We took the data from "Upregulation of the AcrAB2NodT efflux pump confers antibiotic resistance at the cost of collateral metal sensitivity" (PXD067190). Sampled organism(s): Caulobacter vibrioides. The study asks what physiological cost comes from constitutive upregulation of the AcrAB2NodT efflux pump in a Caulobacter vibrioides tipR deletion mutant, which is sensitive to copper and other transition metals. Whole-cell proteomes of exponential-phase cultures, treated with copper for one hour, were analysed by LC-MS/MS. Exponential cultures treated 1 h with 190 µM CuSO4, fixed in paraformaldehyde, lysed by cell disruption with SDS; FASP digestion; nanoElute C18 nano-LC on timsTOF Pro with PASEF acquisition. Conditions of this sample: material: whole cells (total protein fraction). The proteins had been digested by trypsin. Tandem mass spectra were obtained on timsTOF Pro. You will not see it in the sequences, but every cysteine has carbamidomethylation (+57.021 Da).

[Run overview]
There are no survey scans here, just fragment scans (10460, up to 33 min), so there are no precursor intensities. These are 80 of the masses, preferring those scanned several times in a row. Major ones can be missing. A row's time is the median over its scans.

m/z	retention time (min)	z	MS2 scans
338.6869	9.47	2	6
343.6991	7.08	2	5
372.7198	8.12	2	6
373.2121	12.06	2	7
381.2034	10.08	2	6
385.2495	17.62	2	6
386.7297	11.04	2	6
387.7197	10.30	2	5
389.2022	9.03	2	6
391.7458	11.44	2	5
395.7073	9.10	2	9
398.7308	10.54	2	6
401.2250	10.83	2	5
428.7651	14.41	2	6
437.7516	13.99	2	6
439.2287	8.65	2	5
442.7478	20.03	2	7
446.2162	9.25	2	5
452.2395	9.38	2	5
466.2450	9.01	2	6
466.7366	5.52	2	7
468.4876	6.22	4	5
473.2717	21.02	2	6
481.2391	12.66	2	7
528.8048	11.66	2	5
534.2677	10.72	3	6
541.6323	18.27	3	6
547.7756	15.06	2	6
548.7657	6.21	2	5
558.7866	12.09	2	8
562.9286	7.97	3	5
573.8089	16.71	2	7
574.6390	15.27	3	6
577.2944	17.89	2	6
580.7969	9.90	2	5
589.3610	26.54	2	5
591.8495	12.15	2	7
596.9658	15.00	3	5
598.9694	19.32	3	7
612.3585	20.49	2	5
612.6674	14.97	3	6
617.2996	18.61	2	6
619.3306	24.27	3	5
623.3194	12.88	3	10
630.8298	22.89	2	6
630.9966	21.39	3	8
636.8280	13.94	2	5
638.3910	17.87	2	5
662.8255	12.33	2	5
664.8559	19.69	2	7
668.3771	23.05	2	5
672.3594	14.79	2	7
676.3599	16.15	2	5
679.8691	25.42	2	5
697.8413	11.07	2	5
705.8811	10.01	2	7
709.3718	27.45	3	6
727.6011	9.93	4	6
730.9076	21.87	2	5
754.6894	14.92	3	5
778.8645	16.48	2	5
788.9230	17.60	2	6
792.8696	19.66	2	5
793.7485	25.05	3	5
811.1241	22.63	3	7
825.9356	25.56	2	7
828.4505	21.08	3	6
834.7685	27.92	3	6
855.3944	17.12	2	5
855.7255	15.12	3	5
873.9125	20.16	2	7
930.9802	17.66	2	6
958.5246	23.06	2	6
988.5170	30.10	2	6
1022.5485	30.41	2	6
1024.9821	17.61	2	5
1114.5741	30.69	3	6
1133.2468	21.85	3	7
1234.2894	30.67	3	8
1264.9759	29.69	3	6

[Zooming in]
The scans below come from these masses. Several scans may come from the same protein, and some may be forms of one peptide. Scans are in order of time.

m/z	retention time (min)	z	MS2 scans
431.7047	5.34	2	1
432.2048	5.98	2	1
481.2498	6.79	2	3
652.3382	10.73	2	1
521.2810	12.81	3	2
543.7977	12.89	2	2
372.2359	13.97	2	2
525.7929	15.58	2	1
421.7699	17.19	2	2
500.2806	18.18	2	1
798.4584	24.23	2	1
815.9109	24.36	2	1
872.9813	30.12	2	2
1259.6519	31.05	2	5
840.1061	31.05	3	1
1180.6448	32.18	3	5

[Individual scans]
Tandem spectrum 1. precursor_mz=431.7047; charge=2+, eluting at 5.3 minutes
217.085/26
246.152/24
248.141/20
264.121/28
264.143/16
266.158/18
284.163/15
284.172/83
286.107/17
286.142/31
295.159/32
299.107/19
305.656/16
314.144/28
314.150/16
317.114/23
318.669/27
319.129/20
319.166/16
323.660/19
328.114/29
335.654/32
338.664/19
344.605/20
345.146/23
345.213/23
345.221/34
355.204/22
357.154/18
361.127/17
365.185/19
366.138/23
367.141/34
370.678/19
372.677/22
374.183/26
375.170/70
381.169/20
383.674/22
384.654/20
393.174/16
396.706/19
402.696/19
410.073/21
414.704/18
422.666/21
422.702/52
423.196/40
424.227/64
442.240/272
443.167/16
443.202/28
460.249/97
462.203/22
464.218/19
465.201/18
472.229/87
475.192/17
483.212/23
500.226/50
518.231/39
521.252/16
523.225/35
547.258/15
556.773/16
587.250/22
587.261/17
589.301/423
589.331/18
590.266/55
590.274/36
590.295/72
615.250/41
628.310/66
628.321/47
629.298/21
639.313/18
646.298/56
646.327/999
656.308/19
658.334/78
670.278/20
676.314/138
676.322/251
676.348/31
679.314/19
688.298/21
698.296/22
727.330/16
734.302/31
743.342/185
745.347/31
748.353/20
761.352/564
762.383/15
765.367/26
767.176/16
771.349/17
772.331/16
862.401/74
Peptide matches:
1) TDGFSAHK | almost certain
Labelled peaks: 217.085 (b2+); 266.158 (y2-H2O+); 284.172 (y2+); 295.159 (y5++); 355.204 (y3+); 422.702 (parent-H2O++); 423.196 (parent-NH3++); 424.227 (y4-H2O+); 442.240 (y4+); 443.202 (FSAH internal); 589.301 (y5+); 628.321 (y6-H2O+); 629.298 (y6-NH3+); 646.327 (y6+); 698.296 (b7-H2O+); 743.342 (y7-H2O+); 761.352 (y7+); 862.401 (parent+)

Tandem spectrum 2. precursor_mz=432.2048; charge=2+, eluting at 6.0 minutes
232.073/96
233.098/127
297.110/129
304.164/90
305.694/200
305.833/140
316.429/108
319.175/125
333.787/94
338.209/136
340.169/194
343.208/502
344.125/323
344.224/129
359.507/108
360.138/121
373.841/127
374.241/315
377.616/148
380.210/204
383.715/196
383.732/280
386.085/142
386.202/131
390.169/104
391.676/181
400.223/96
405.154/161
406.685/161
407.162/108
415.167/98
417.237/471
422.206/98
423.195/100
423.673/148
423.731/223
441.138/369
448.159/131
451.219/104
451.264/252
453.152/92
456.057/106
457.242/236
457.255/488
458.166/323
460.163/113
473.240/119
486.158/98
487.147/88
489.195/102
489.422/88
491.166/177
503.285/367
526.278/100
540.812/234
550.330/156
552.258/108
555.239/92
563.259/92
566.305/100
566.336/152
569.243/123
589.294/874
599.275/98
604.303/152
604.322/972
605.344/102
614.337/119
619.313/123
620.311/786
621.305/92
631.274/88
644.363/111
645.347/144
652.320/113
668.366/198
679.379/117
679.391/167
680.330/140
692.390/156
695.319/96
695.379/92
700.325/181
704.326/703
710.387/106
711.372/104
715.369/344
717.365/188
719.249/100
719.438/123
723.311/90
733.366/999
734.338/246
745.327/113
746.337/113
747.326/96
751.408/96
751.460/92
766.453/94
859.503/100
Peptide matches:
1) ENYNPAR | more likely than not
Labelled peaks: 343.208 (y3+); 407.162 (b3+); 423.195 (parent-H2O++); 457.255 (y4+); 620.311 (y5+)

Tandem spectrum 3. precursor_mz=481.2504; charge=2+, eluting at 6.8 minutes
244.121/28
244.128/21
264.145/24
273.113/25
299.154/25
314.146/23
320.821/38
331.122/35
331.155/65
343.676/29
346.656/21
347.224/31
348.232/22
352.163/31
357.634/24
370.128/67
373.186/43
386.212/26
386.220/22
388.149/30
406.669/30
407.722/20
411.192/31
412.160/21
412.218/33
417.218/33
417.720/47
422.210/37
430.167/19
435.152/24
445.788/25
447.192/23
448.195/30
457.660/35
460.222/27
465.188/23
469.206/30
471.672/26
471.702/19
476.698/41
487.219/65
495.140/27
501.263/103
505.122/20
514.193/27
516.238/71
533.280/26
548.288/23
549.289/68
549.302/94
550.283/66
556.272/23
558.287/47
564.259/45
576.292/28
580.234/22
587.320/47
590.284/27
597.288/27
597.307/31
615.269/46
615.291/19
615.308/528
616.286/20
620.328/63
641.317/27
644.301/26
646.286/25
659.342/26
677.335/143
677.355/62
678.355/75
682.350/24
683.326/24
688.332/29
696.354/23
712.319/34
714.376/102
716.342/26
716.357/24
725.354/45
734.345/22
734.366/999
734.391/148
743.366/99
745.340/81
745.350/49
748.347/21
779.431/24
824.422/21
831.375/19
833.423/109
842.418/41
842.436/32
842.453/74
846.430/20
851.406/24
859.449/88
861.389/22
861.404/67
Peptide matches:
1) GAVGGASDKVT | almost certain
Labelled peaks: 331.122 (GASD internal); 347.224 (y3+); 417.218 (y9++); 549.289 (y5+); 615.269 (b8+); 620.328 (y6+); 659.342 (y7-H2O+); 677.355 (y7+); 716.357 (y8-H2O+); 725.354 (b9-H2O+); 734.366 (y8+); 743.366 (b9+); 824.422 (b10-H2O+); 833.423 (y9+); 842.436 (b10+)

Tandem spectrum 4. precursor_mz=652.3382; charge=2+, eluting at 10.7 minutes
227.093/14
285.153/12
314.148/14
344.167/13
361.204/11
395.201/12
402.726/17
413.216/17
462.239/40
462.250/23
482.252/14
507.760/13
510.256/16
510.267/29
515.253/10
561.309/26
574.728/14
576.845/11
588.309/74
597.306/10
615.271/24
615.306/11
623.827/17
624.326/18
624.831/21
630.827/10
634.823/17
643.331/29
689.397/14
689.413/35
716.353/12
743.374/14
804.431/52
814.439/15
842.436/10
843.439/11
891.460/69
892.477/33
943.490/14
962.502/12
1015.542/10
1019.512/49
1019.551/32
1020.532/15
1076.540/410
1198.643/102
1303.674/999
Against scan 3, this peptide measures about 342.18 Da heavier. The peaks in common include scan 3's b8+, b9+ and b10+. Shifted by that mass: that scan's y3+ to 689.413 (y5+ here), y5+ to 891.460 (y7+ here), y6+ to 962.502 (y8+ here), y7+ to 1019.512 (y9+ here), y8+ to 1076.540 (y10+ here).
Peptide matches:
1) GAVGGASDKVTWR | almost certain
Labelled peaks: 285.153 (b4+); 344.167 (y2-NH3+); 361.204 (y2+); 395.201 (b6-H2O+); 402.726 (y6++); 413.216 (b6+); 462.250 (y3+); 510.267 (y9++); 561.309 (y4+); 588.309 (y11++); 615.271 (b8+); 615.306 (y12-NH3++); 623.827 (y12++); 624.326 (y12++ isotope); 624.831 (y12++ 2nd isotope); 643.331 (parent-H2O++); 689.413 (y5+); 743.374 (b9+); 804.431 (y6+); 814.439 (a10+); 842.436 (b10+); 843.439 (b10+ isotope); 891.460 (y7+); 943.490 (b11+); 962.502 (y8+); 1019.512 (y9+); 1076.540 (y10+); 1303.674 (parent+)

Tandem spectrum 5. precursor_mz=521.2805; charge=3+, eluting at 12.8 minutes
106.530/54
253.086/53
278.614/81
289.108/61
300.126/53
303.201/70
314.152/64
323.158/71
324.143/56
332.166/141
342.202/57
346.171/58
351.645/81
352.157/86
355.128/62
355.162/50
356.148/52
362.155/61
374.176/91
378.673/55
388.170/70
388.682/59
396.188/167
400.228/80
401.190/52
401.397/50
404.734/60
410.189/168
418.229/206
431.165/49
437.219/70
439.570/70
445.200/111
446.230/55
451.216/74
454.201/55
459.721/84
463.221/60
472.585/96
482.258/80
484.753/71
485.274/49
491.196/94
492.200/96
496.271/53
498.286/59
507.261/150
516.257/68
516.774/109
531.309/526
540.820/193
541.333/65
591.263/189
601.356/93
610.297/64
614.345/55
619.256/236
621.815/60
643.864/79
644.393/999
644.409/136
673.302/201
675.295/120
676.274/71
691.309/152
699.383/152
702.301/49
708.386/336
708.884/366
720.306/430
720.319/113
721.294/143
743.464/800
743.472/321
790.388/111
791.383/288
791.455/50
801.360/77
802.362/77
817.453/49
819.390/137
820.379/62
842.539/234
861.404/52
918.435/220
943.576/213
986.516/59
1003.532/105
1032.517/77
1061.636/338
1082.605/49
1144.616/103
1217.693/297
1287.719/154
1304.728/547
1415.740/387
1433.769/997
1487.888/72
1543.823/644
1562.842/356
Peptide matches:
1) GAESHHTVVLIDGVK | almost certain
Labelled peaks: 303.201 (y3+); 342.202 (LID internal); 351.645 (b7-H2O++); 362.155 (SHH internal); 401.190 (b8-H2O++); 410.189 (b8++); 418.229 (y4+); 459.721 (b9++); 491.196 (ESHH internal); 507.261 (b10-H2O++); 516.257 (b10++); 531.309 (y5+); 540.820 (y10++); 591.263 (a6+); 619.256 (b6+); 643.864 (y12-H2O++); 644.393 (y6+); 702.301 (b7-H2O+); 708.386 (y13-H2O++); 708.884 (y13-NH3++); 720.306 (b7+); 743.464 (y7+); 801.360 (b8-H2O+); 802.362 (b8-H2O+ isotope); 819.390 (b8+); 842.539 (y8+); 918.435 (b9+); 943.576 (y9+); 1144.616 (b11+); 1217.693 (y11+); 1287.719 (y12-NH3+); 1304.728 (y12+); 1415.740 (b14+); 1433.769 (y13+)

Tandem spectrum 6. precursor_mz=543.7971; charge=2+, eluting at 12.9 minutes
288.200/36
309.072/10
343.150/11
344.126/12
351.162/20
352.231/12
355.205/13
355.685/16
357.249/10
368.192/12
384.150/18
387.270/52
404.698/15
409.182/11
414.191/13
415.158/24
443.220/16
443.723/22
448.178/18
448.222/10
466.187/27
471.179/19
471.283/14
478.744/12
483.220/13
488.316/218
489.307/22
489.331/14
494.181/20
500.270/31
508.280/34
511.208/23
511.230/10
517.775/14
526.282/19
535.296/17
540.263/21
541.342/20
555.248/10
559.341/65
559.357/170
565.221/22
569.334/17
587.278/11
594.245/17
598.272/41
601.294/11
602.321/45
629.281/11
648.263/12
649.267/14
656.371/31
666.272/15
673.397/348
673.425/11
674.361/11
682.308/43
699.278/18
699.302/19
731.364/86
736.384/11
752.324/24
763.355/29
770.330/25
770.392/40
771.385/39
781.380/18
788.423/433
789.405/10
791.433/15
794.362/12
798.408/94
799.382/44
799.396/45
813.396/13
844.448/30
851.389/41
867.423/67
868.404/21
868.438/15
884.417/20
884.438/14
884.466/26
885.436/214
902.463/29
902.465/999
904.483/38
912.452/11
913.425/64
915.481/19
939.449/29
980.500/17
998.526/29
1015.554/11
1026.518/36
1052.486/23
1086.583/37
Peptide matches:
1) ALNDNATVLR | almost certain
Labelled peaks: 288.200 (y2+); 387.270 (y3+); 414.191 (b4+); 415.158 (NDNA internal); 443.220 (y8-NH3++); 488.316 (y4+); 508.280 (y9++); 511.208 (b5-NH3+); 535.296 (parent-NH3++); 541.342 (y5-H2O+); 559.357 (y5+); 656.371 (y6-NH3+); 673.397 (y6+); 682.308 (b7-H2O+); 771.385 (y7-NH3+); 781.380 (b8-H2O+); 788.423 (y7+); 799.396 (b8+); 884.466 (y8-H2O+); 885.436 (y8-NH3+); 902.465 (y8+); 998.526 (y9-NH3+); 1015.554 (y9+); 1086.583 (parent+)

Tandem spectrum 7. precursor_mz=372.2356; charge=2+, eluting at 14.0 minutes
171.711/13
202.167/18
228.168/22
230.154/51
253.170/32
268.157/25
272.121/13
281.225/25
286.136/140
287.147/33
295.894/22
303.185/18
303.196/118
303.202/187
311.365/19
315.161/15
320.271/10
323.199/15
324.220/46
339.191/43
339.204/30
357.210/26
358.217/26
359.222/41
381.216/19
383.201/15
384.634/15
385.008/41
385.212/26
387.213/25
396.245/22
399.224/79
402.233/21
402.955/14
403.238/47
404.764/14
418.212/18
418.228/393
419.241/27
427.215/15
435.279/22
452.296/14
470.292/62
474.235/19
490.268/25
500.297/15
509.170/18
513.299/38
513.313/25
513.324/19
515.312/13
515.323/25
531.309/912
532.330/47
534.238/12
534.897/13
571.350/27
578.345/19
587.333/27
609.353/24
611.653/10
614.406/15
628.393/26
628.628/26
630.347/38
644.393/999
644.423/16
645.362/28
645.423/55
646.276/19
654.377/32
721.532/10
Against scan 5, the neutral mass is about 818.36 Da lighter. The peaks in common include scan 5's y3+, y4+, y5+ and y6+.
Peptide matches:
1) VLIDGVK | highly likely
Labelled peaks: 303.202 (y3+); 399.224 (LIDG internal); 418.228 (y4+); 513.299 (y5-H2O+); 531.309 (y5+); 644.393 (y6+)

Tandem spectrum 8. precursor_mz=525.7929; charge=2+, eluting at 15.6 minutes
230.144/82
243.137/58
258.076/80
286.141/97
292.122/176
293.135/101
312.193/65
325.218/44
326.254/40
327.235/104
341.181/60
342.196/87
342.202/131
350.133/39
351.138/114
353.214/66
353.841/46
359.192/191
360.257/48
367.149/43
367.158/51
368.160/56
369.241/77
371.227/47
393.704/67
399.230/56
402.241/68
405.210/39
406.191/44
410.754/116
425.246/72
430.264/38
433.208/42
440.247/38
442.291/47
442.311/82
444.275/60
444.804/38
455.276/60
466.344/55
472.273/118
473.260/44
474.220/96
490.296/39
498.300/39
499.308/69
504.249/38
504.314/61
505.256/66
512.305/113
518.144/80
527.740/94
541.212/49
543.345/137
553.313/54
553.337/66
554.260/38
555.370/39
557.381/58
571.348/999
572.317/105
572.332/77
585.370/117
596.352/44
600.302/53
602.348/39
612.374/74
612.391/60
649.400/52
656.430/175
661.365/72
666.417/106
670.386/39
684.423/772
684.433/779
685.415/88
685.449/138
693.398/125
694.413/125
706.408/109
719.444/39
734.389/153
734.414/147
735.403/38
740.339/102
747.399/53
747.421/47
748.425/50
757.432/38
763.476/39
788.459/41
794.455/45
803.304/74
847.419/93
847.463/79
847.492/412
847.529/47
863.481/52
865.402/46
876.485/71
Peptide matches:
1) TKELVIYQG | highly likely
Labelled peaks: 341.181 (b3-H2O+); 342.202 (ELV internal); 350.133 (y3-NH3+); 359.192 (b3+); 367.158 (y3+); 371.227 (KEL internal); 405.210 (IYQ internal); 472.273 (b4+); 553.337 (b5-H2O+); 571.348 (b5+); 656.430 (a6+); 666.417 (b6-H2O+); 684.433 (b6+); 847.492 (b7+)

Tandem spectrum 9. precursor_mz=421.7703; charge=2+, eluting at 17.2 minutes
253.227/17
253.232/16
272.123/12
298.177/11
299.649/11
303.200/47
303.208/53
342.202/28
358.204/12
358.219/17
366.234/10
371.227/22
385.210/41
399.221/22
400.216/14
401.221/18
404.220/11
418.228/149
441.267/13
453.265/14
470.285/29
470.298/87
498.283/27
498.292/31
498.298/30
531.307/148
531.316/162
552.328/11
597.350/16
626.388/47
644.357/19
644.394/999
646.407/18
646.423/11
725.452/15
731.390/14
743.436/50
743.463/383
Compared with scan 7, the neutral mass is about 99.07 Da heavier. Shared peaks include that scan's y3+, y4+, y5+ and y6+.
Peptide matches:
1) VVLIDGVK | almost certain
Labelled peaks: 272.123 (DGV internal); 303.200 (y3+); 342.202 (LID internal); 399.221 (LIDG internal); 400.216 (y4-H2O+); 418.228 (y4+); 441.267 (VLID internal); 531.316 (y5+); 626.388 (y6-H2O+); 644.394 (y6+); 725.452 (y7-H2O+); 743.463 (y7+)

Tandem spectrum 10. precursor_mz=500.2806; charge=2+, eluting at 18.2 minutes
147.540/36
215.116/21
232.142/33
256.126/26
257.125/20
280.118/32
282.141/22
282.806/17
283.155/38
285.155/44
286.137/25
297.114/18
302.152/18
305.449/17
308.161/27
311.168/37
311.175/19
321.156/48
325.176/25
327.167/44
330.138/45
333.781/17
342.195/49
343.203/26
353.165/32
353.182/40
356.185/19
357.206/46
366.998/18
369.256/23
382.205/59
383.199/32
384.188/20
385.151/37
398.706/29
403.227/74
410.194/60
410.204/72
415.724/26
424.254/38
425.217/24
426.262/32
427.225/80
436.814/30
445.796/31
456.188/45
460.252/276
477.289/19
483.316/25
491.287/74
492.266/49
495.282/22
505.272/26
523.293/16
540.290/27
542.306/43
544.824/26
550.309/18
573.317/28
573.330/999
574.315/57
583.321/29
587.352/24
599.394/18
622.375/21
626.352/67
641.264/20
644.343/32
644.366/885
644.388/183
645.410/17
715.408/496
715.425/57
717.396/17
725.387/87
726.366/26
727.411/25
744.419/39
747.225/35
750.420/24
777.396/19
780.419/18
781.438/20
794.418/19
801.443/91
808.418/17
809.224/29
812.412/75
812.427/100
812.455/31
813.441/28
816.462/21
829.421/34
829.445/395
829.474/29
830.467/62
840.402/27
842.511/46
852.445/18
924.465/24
Peptide matches:
1) GLNAALLDGR | almost certain
Labelled peaks: 215.116 (y2-NH3+); 232.142 (y2+); 257.125 (NAA internal); 285.155 (b3+); 286.137 (LDG internal); 330.138 (y3-NH3+); 356.185 (b4+); 410.204 (b5-NH3+); 427.225 (b5+); 460.252 (y4+); 523.293 (b6-NH3+); 573.330 (y5+); 626.352 (y6-H2O+); 644.366 (y6+); 715.408 (y7+); 750.420 (b8-H2O+); 808.418 (b9-NH3+); 812.427 (y8-NH3+); 829.445 (y8+)

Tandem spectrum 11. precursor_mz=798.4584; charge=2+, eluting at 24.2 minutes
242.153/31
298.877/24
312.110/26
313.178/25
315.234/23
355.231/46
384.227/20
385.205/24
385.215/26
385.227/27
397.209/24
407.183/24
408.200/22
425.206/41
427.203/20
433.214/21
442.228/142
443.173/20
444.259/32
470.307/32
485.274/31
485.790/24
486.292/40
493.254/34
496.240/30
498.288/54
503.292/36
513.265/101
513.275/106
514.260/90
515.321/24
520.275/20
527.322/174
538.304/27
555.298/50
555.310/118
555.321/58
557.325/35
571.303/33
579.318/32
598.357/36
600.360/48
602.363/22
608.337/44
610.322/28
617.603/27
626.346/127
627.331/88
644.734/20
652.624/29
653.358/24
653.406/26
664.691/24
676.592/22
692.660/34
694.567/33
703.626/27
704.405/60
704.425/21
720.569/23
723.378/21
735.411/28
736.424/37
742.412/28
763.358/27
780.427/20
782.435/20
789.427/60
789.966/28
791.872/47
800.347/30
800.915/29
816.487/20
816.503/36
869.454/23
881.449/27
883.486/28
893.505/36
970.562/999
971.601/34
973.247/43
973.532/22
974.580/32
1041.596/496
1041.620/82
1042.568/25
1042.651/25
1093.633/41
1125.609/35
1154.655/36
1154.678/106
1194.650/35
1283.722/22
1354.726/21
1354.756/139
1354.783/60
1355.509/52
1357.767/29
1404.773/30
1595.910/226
Peptide matches:
1) LQAEIAPGLTVTGGLR | almost certain
Labelled peaks: 242.153 (b2+); 385.205 (AEIA internal); 385.215 (y4-NH3+); 425.206 (b4-NH3+); 442.228 (b4+); 485.274 (y5-H2O+); 485.790 (y10++); 503.292 (y5+); 555.310 (b5+); 598.357 (a6+); 602.363 (y6+); 608.337 (b6-H2O+); 626.346 (b6+); 780.427 (b8+); 816.487 (y8+); 893.505 (b9+); 970.562 (y10+); 1041.596 (y11+); 1093.633 (b11+); 1154.678 (y12+); 1194.650 (b12+); 1283.722 (y13+); 1354.756 (y14+); 1404.773 (b15-NH3+); 1595.910 (parent+)

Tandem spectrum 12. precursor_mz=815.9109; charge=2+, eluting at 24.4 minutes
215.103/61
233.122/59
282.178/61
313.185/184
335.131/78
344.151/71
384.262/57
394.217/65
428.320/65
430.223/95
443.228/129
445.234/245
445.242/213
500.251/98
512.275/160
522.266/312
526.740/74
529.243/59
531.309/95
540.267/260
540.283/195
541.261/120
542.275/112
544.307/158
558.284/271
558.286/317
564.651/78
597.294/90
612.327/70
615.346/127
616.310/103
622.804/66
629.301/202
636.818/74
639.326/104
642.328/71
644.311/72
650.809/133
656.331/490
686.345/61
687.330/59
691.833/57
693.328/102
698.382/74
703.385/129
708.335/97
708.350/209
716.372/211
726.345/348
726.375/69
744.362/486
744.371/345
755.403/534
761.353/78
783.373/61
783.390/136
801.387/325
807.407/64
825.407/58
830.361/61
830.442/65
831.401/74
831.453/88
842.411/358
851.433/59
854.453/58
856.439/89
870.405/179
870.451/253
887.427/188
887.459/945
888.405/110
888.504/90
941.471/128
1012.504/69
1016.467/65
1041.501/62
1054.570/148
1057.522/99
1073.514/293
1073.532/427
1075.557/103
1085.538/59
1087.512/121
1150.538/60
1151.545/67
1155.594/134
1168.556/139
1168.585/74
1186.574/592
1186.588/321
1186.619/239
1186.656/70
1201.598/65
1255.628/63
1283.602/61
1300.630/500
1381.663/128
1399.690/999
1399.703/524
Peptide matches:
1) GAQSTLWGSQAVGGVVN | almost certain
Labelled peaks: 215.103 (y2-NH3+); 313.185 (y3-H2O+); 344.151 (b4+); 445.242 (y5+); 540.283 (b6-H2O+); 541.261 (b6-NH3+); 544.307 (y6+); 558.286 (b6+); 615.346 (y7+); 716.372 (a7+); 726.345 (b7-H2O+); 726.375 (y8-NH3+); 744.371 (b7+); 783.373 (b8-H2O+); 801.387 (b8+); 807.407 (parent-NH3++); 830.442 (y9+); 870.405 (b9-H2O+); 887.459 (y10+); 888.405 (b9+); 1016.467 (b10+); 1073.532 (y11+); 1087.512 (b11+); 1168.585 (b12-H2O+); 1186.588 (b12+); 1186.619 (y12+); 1283.602 (b14-NH3+); 1300.630 (b14+); 1381.663 (b15-H2O+); 1399.690 (b15+)

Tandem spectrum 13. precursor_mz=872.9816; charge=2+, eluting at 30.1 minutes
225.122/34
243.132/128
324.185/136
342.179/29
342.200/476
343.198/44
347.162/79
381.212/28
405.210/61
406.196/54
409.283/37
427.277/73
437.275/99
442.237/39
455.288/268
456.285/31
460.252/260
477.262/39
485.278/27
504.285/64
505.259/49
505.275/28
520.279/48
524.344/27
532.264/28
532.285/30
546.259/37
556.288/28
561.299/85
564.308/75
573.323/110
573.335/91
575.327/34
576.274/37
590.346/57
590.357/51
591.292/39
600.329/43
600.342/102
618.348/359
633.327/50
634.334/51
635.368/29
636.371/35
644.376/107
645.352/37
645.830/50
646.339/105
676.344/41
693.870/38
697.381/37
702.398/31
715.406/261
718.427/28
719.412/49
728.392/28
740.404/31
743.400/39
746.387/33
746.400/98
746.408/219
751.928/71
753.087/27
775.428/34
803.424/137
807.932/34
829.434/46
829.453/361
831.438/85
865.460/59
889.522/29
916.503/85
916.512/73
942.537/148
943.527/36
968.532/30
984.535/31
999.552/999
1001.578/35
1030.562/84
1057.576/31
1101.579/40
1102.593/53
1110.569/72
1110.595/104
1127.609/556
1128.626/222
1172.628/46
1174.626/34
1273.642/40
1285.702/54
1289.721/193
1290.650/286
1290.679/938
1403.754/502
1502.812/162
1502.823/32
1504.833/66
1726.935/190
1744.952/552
Compared with scan 10, this peptide measures about 745.40 Da heavier. Shared peaks include scan 10's y4+, y5+, y6+, y7+ and y8+. Moved by the same mass: scan 10's b3+ to 1030.562 (b9+ here), b4+ to 1101.579 (b10+ here), b5+ to 1172.628 (b11+ here).
Peptide matches:
1) ELVIYQGLNAALLDGR | almost certain
Labelled peaks: 225.122 (b2-H2O+); 243.132 (b2+); 342.200 (b3+); 347.162 (y3+); 405.210 (IYQ internal); 437.275 (b4-H2O+); 442.237 (y4-H2O+); 455.288 (b4+); 460.252 (y4+); 564.308 (y11++); 573.335 (y5+); 590.357 (a5+); 600.342 (b5-H2O+); 618.348 (b5+); 644.376 (y6+); 693.870 (y13-NH3++); 702.398 (y13++); 715.406 (y7+); 728.392 (b6-H2O+); 743.400 (y14-NH3++); 746.408 (b6+); 751.928 (y14++); 775.428 (a7+); 803.424 (b7+); 829.453 (y8+); 916.512 (b8+); 942.537 (y9+); 999.552 (y10+); 1030.562 (b9+); 1101.579 (b10+); 1110.595 (y11-NH3+); 1127.609 (y11+); 1172.628 (b11+); 1273.642 (y12-NH3+); 1285.702 (b12+); 1290.679 (y12+); 1403.754 (y13+); 1502.823 (y14+); 1744.952 (parent+)

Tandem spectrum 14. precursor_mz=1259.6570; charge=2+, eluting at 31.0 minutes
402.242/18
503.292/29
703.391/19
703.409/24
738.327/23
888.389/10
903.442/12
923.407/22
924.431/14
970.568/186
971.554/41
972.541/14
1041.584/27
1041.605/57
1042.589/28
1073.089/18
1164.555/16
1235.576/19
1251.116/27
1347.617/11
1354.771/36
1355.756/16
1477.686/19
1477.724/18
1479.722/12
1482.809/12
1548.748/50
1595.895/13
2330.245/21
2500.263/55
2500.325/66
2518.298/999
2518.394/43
Relative to scan 11, the neutral mass is about 922.40 Da heavier. Shared peaks include that scan's y5+, y10+, y11+ and y14+. Moved by the same mass: scan 11's b2+ to 1164.555 (b11+ here), b5+ to 1477.724 (b14+ here), b6+ to 1548.748 (b15+ here).
Peptide matches:
1) TSADSLYGQLQAEIAPGLTVTGGLR | almost certain
Labelled peaks: 402.242 (y4+); 503.292 (y5+); 703.409 (y7+); 738.327 (b7+); 923.407 (b9+); 970.568 (y10+); 972.541 (y19++); 1041.605 (y11+); 1164.555 (b11+); 1235.576 (b12+); 1347.617 (b13-NH3+); 1354.771 (y14+); 1477.724 (b14+); 1482.809 (y15+); 1548.748 (b15+); 1595.895 (y16+); 2330.245 (y23+); 2518.298 (parent+)

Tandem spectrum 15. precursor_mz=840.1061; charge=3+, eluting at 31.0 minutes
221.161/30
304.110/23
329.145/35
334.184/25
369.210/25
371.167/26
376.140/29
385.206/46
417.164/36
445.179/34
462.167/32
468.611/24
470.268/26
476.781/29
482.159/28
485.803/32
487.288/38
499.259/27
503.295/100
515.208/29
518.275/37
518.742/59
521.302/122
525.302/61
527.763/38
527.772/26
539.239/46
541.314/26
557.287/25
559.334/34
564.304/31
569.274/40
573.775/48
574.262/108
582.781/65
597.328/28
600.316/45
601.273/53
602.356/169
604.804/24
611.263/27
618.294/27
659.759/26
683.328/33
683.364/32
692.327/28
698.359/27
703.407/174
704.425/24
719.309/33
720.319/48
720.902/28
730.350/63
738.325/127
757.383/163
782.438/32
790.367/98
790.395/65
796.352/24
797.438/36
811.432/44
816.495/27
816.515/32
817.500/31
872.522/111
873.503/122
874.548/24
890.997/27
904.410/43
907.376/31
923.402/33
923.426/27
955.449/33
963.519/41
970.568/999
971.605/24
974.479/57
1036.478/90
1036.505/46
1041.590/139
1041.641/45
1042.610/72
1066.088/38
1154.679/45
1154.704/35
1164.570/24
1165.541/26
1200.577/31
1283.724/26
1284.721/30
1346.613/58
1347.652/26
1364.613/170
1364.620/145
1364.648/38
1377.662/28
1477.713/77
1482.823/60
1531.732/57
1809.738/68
Same neutral mass as scan 14, at another charge and at about the same time. Recurring here: that scan's b9+, b11+, b14+, y5+, y7+, y10+, y11+ and y15+.
Peptide matches:
1) TSADSLYGQLQAEIAPGLTVTGGLR | almost certain
Labelled peaks: 329.145 (QAE internal); 369.210 (PGLT internal); 385.206 (AEIA internal); 476.781 (y10-H2O++); 503.295 (y5+); 521.302 (y11++); 602.356 (y6+); 703.407 (y7+); 720.319 (b7-H2O+); 738.325 (b7+); 816.495 (y8+); 873.503 (y9+); 890.997 (y18++); 923.402 (b9+); 963.519 (y19-H2O++); 970.568 (y10+); 1036.505 (b10+); 1041.590 (y11+); 1154.679 (y12+); 1164.570 (b11+); 1283.724 (y13+); 1284.721 (y13+ isotope); 1346.613 (b13-H2O+); 1364.620 (b13+); 1477.713 (b14+); 1482.823 (y15+); 1531.732 (b15-NH3+)

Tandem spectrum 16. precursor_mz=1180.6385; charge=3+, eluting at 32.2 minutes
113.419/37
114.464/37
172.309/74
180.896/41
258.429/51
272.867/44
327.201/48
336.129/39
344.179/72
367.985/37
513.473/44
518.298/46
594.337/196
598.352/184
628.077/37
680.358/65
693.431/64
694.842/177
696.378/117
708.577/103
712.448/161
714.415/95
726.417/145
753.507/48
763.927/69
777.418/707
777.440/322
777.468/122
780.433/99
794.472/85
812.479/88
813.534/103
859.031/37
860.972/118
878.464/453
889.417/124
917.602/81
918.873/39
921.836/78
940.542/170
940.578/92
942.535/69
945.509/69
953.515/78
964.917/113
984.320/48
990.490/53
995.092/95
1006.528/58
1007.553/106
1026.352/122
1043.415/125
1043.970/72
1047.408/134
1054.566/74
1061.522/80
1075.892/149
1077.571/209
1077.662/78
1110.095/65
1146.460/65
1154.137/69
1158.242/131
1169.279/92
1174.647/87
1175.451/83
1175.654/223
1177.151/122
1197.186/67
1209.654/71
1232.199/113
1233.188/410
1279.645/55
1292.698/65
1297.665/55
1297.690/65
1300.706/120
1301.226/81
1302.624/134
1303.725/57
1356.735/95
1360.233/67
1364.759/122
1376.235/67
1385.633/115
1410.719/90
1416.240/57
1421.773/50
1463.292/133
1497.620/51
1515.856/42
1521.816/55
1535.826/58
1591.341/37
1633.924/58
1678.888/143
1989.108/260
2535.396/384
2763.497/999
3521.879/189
Peptide matches:
1) VGAAVTVLTQPAIEASQAISVTELLAQTPSVTFAR | highly likely
Labelled peaks: 344.179 (TEL internal); 598.352 (b7+); 680.358 (y6+); 693.431 (b8-H2O+); 777.418 (y7+); 794.472 (b9-H2O+); 812.479 (b9+); 878.464 (y8+); 940.542 (b10+); 1006.528 (y9+); 1007.553 (y19-H2O++); 1077.571 (y10+); 1174.647 (parent-H2O+++); 1300.706 (y25++); 1303.725 (y12+); 1421.773 (b15+); 1463.292 (y28-NH3++); 1989.108 (b21-H2O+); 2763.497 (b28+)

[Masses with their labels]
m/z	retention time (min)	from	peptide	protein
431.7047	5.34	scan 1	TDGFSAHK	TonB-dependent receptor (Q9A7H3)
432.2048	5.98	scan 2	ENYNPAR (uncertain)	TonB-dependent receptor (Q9A7H3), if the peptide is right
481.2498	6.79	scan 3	GAVGGASDKVT	TonB-dependent receptor (Q9A7H3)
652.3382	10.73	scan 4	GAVGGASDKVTWR	TonB-dependent receptor (Q9A7H3)
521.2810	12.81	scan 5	GAESHHTVVLIDGVK	TonB-dependent receptor (Q9A7H3)
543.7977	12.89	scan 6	ALNDNATVLR	TonB-dependent receptor (Q9A7H3)
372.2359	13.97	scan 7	VLIDGVK	TonB-dependent receptor (Q9A7H3)
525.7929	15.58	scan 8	TKELVIYQG	TonB-dependent receptor (Q9A7H3)
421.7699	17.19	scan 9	VVLIDGVK	TonB-dependent receptor (Q9A7H3)
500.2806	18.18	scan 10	GLNAALLDGR	TonB-dependent receptor (Q9A7H3)
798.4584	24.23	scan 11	LQAEIAPGLTVTGGLR	TonB-dependent receptor (Q9A7H3)
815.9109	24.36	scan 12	GAQSTLWGSQAVGGVVN	TonB-dependent receptor (Q9A7H3)
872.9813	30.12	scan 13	ELVIYQGLNAALLDGR	TonB-dependent receptor (Q9A7H3)
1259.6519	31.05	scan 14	TSADSLYGQLQAEIAPGLTVTGGLR	TonB-dependent receptor (Q9A7H3)
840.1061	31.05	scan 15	TSADSLYGQLQAEIAPGLTVTGGLR	TonB-dependent receptor (Q9A7H3)
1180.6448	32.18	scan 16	VGAAVTVLTQPAIEASQAISVTELLAQTPSVTFAR	TonB-dependent receptor (Q9A7H3)

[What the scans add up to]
- Scans 1, 3, 4, 5, 6, 7, 8, 9, 10, 11, 12, 13, 14, 15 and 16: 14 peptides of TonB-dependent receptor (CC_1750, Q9A7H3). These scans cover residues 58-92, 106-120, 149-165, 193-205, 213-220, 273-290, 371-395 and 415-424 of its 650 residues. Scan 2 may belong here too.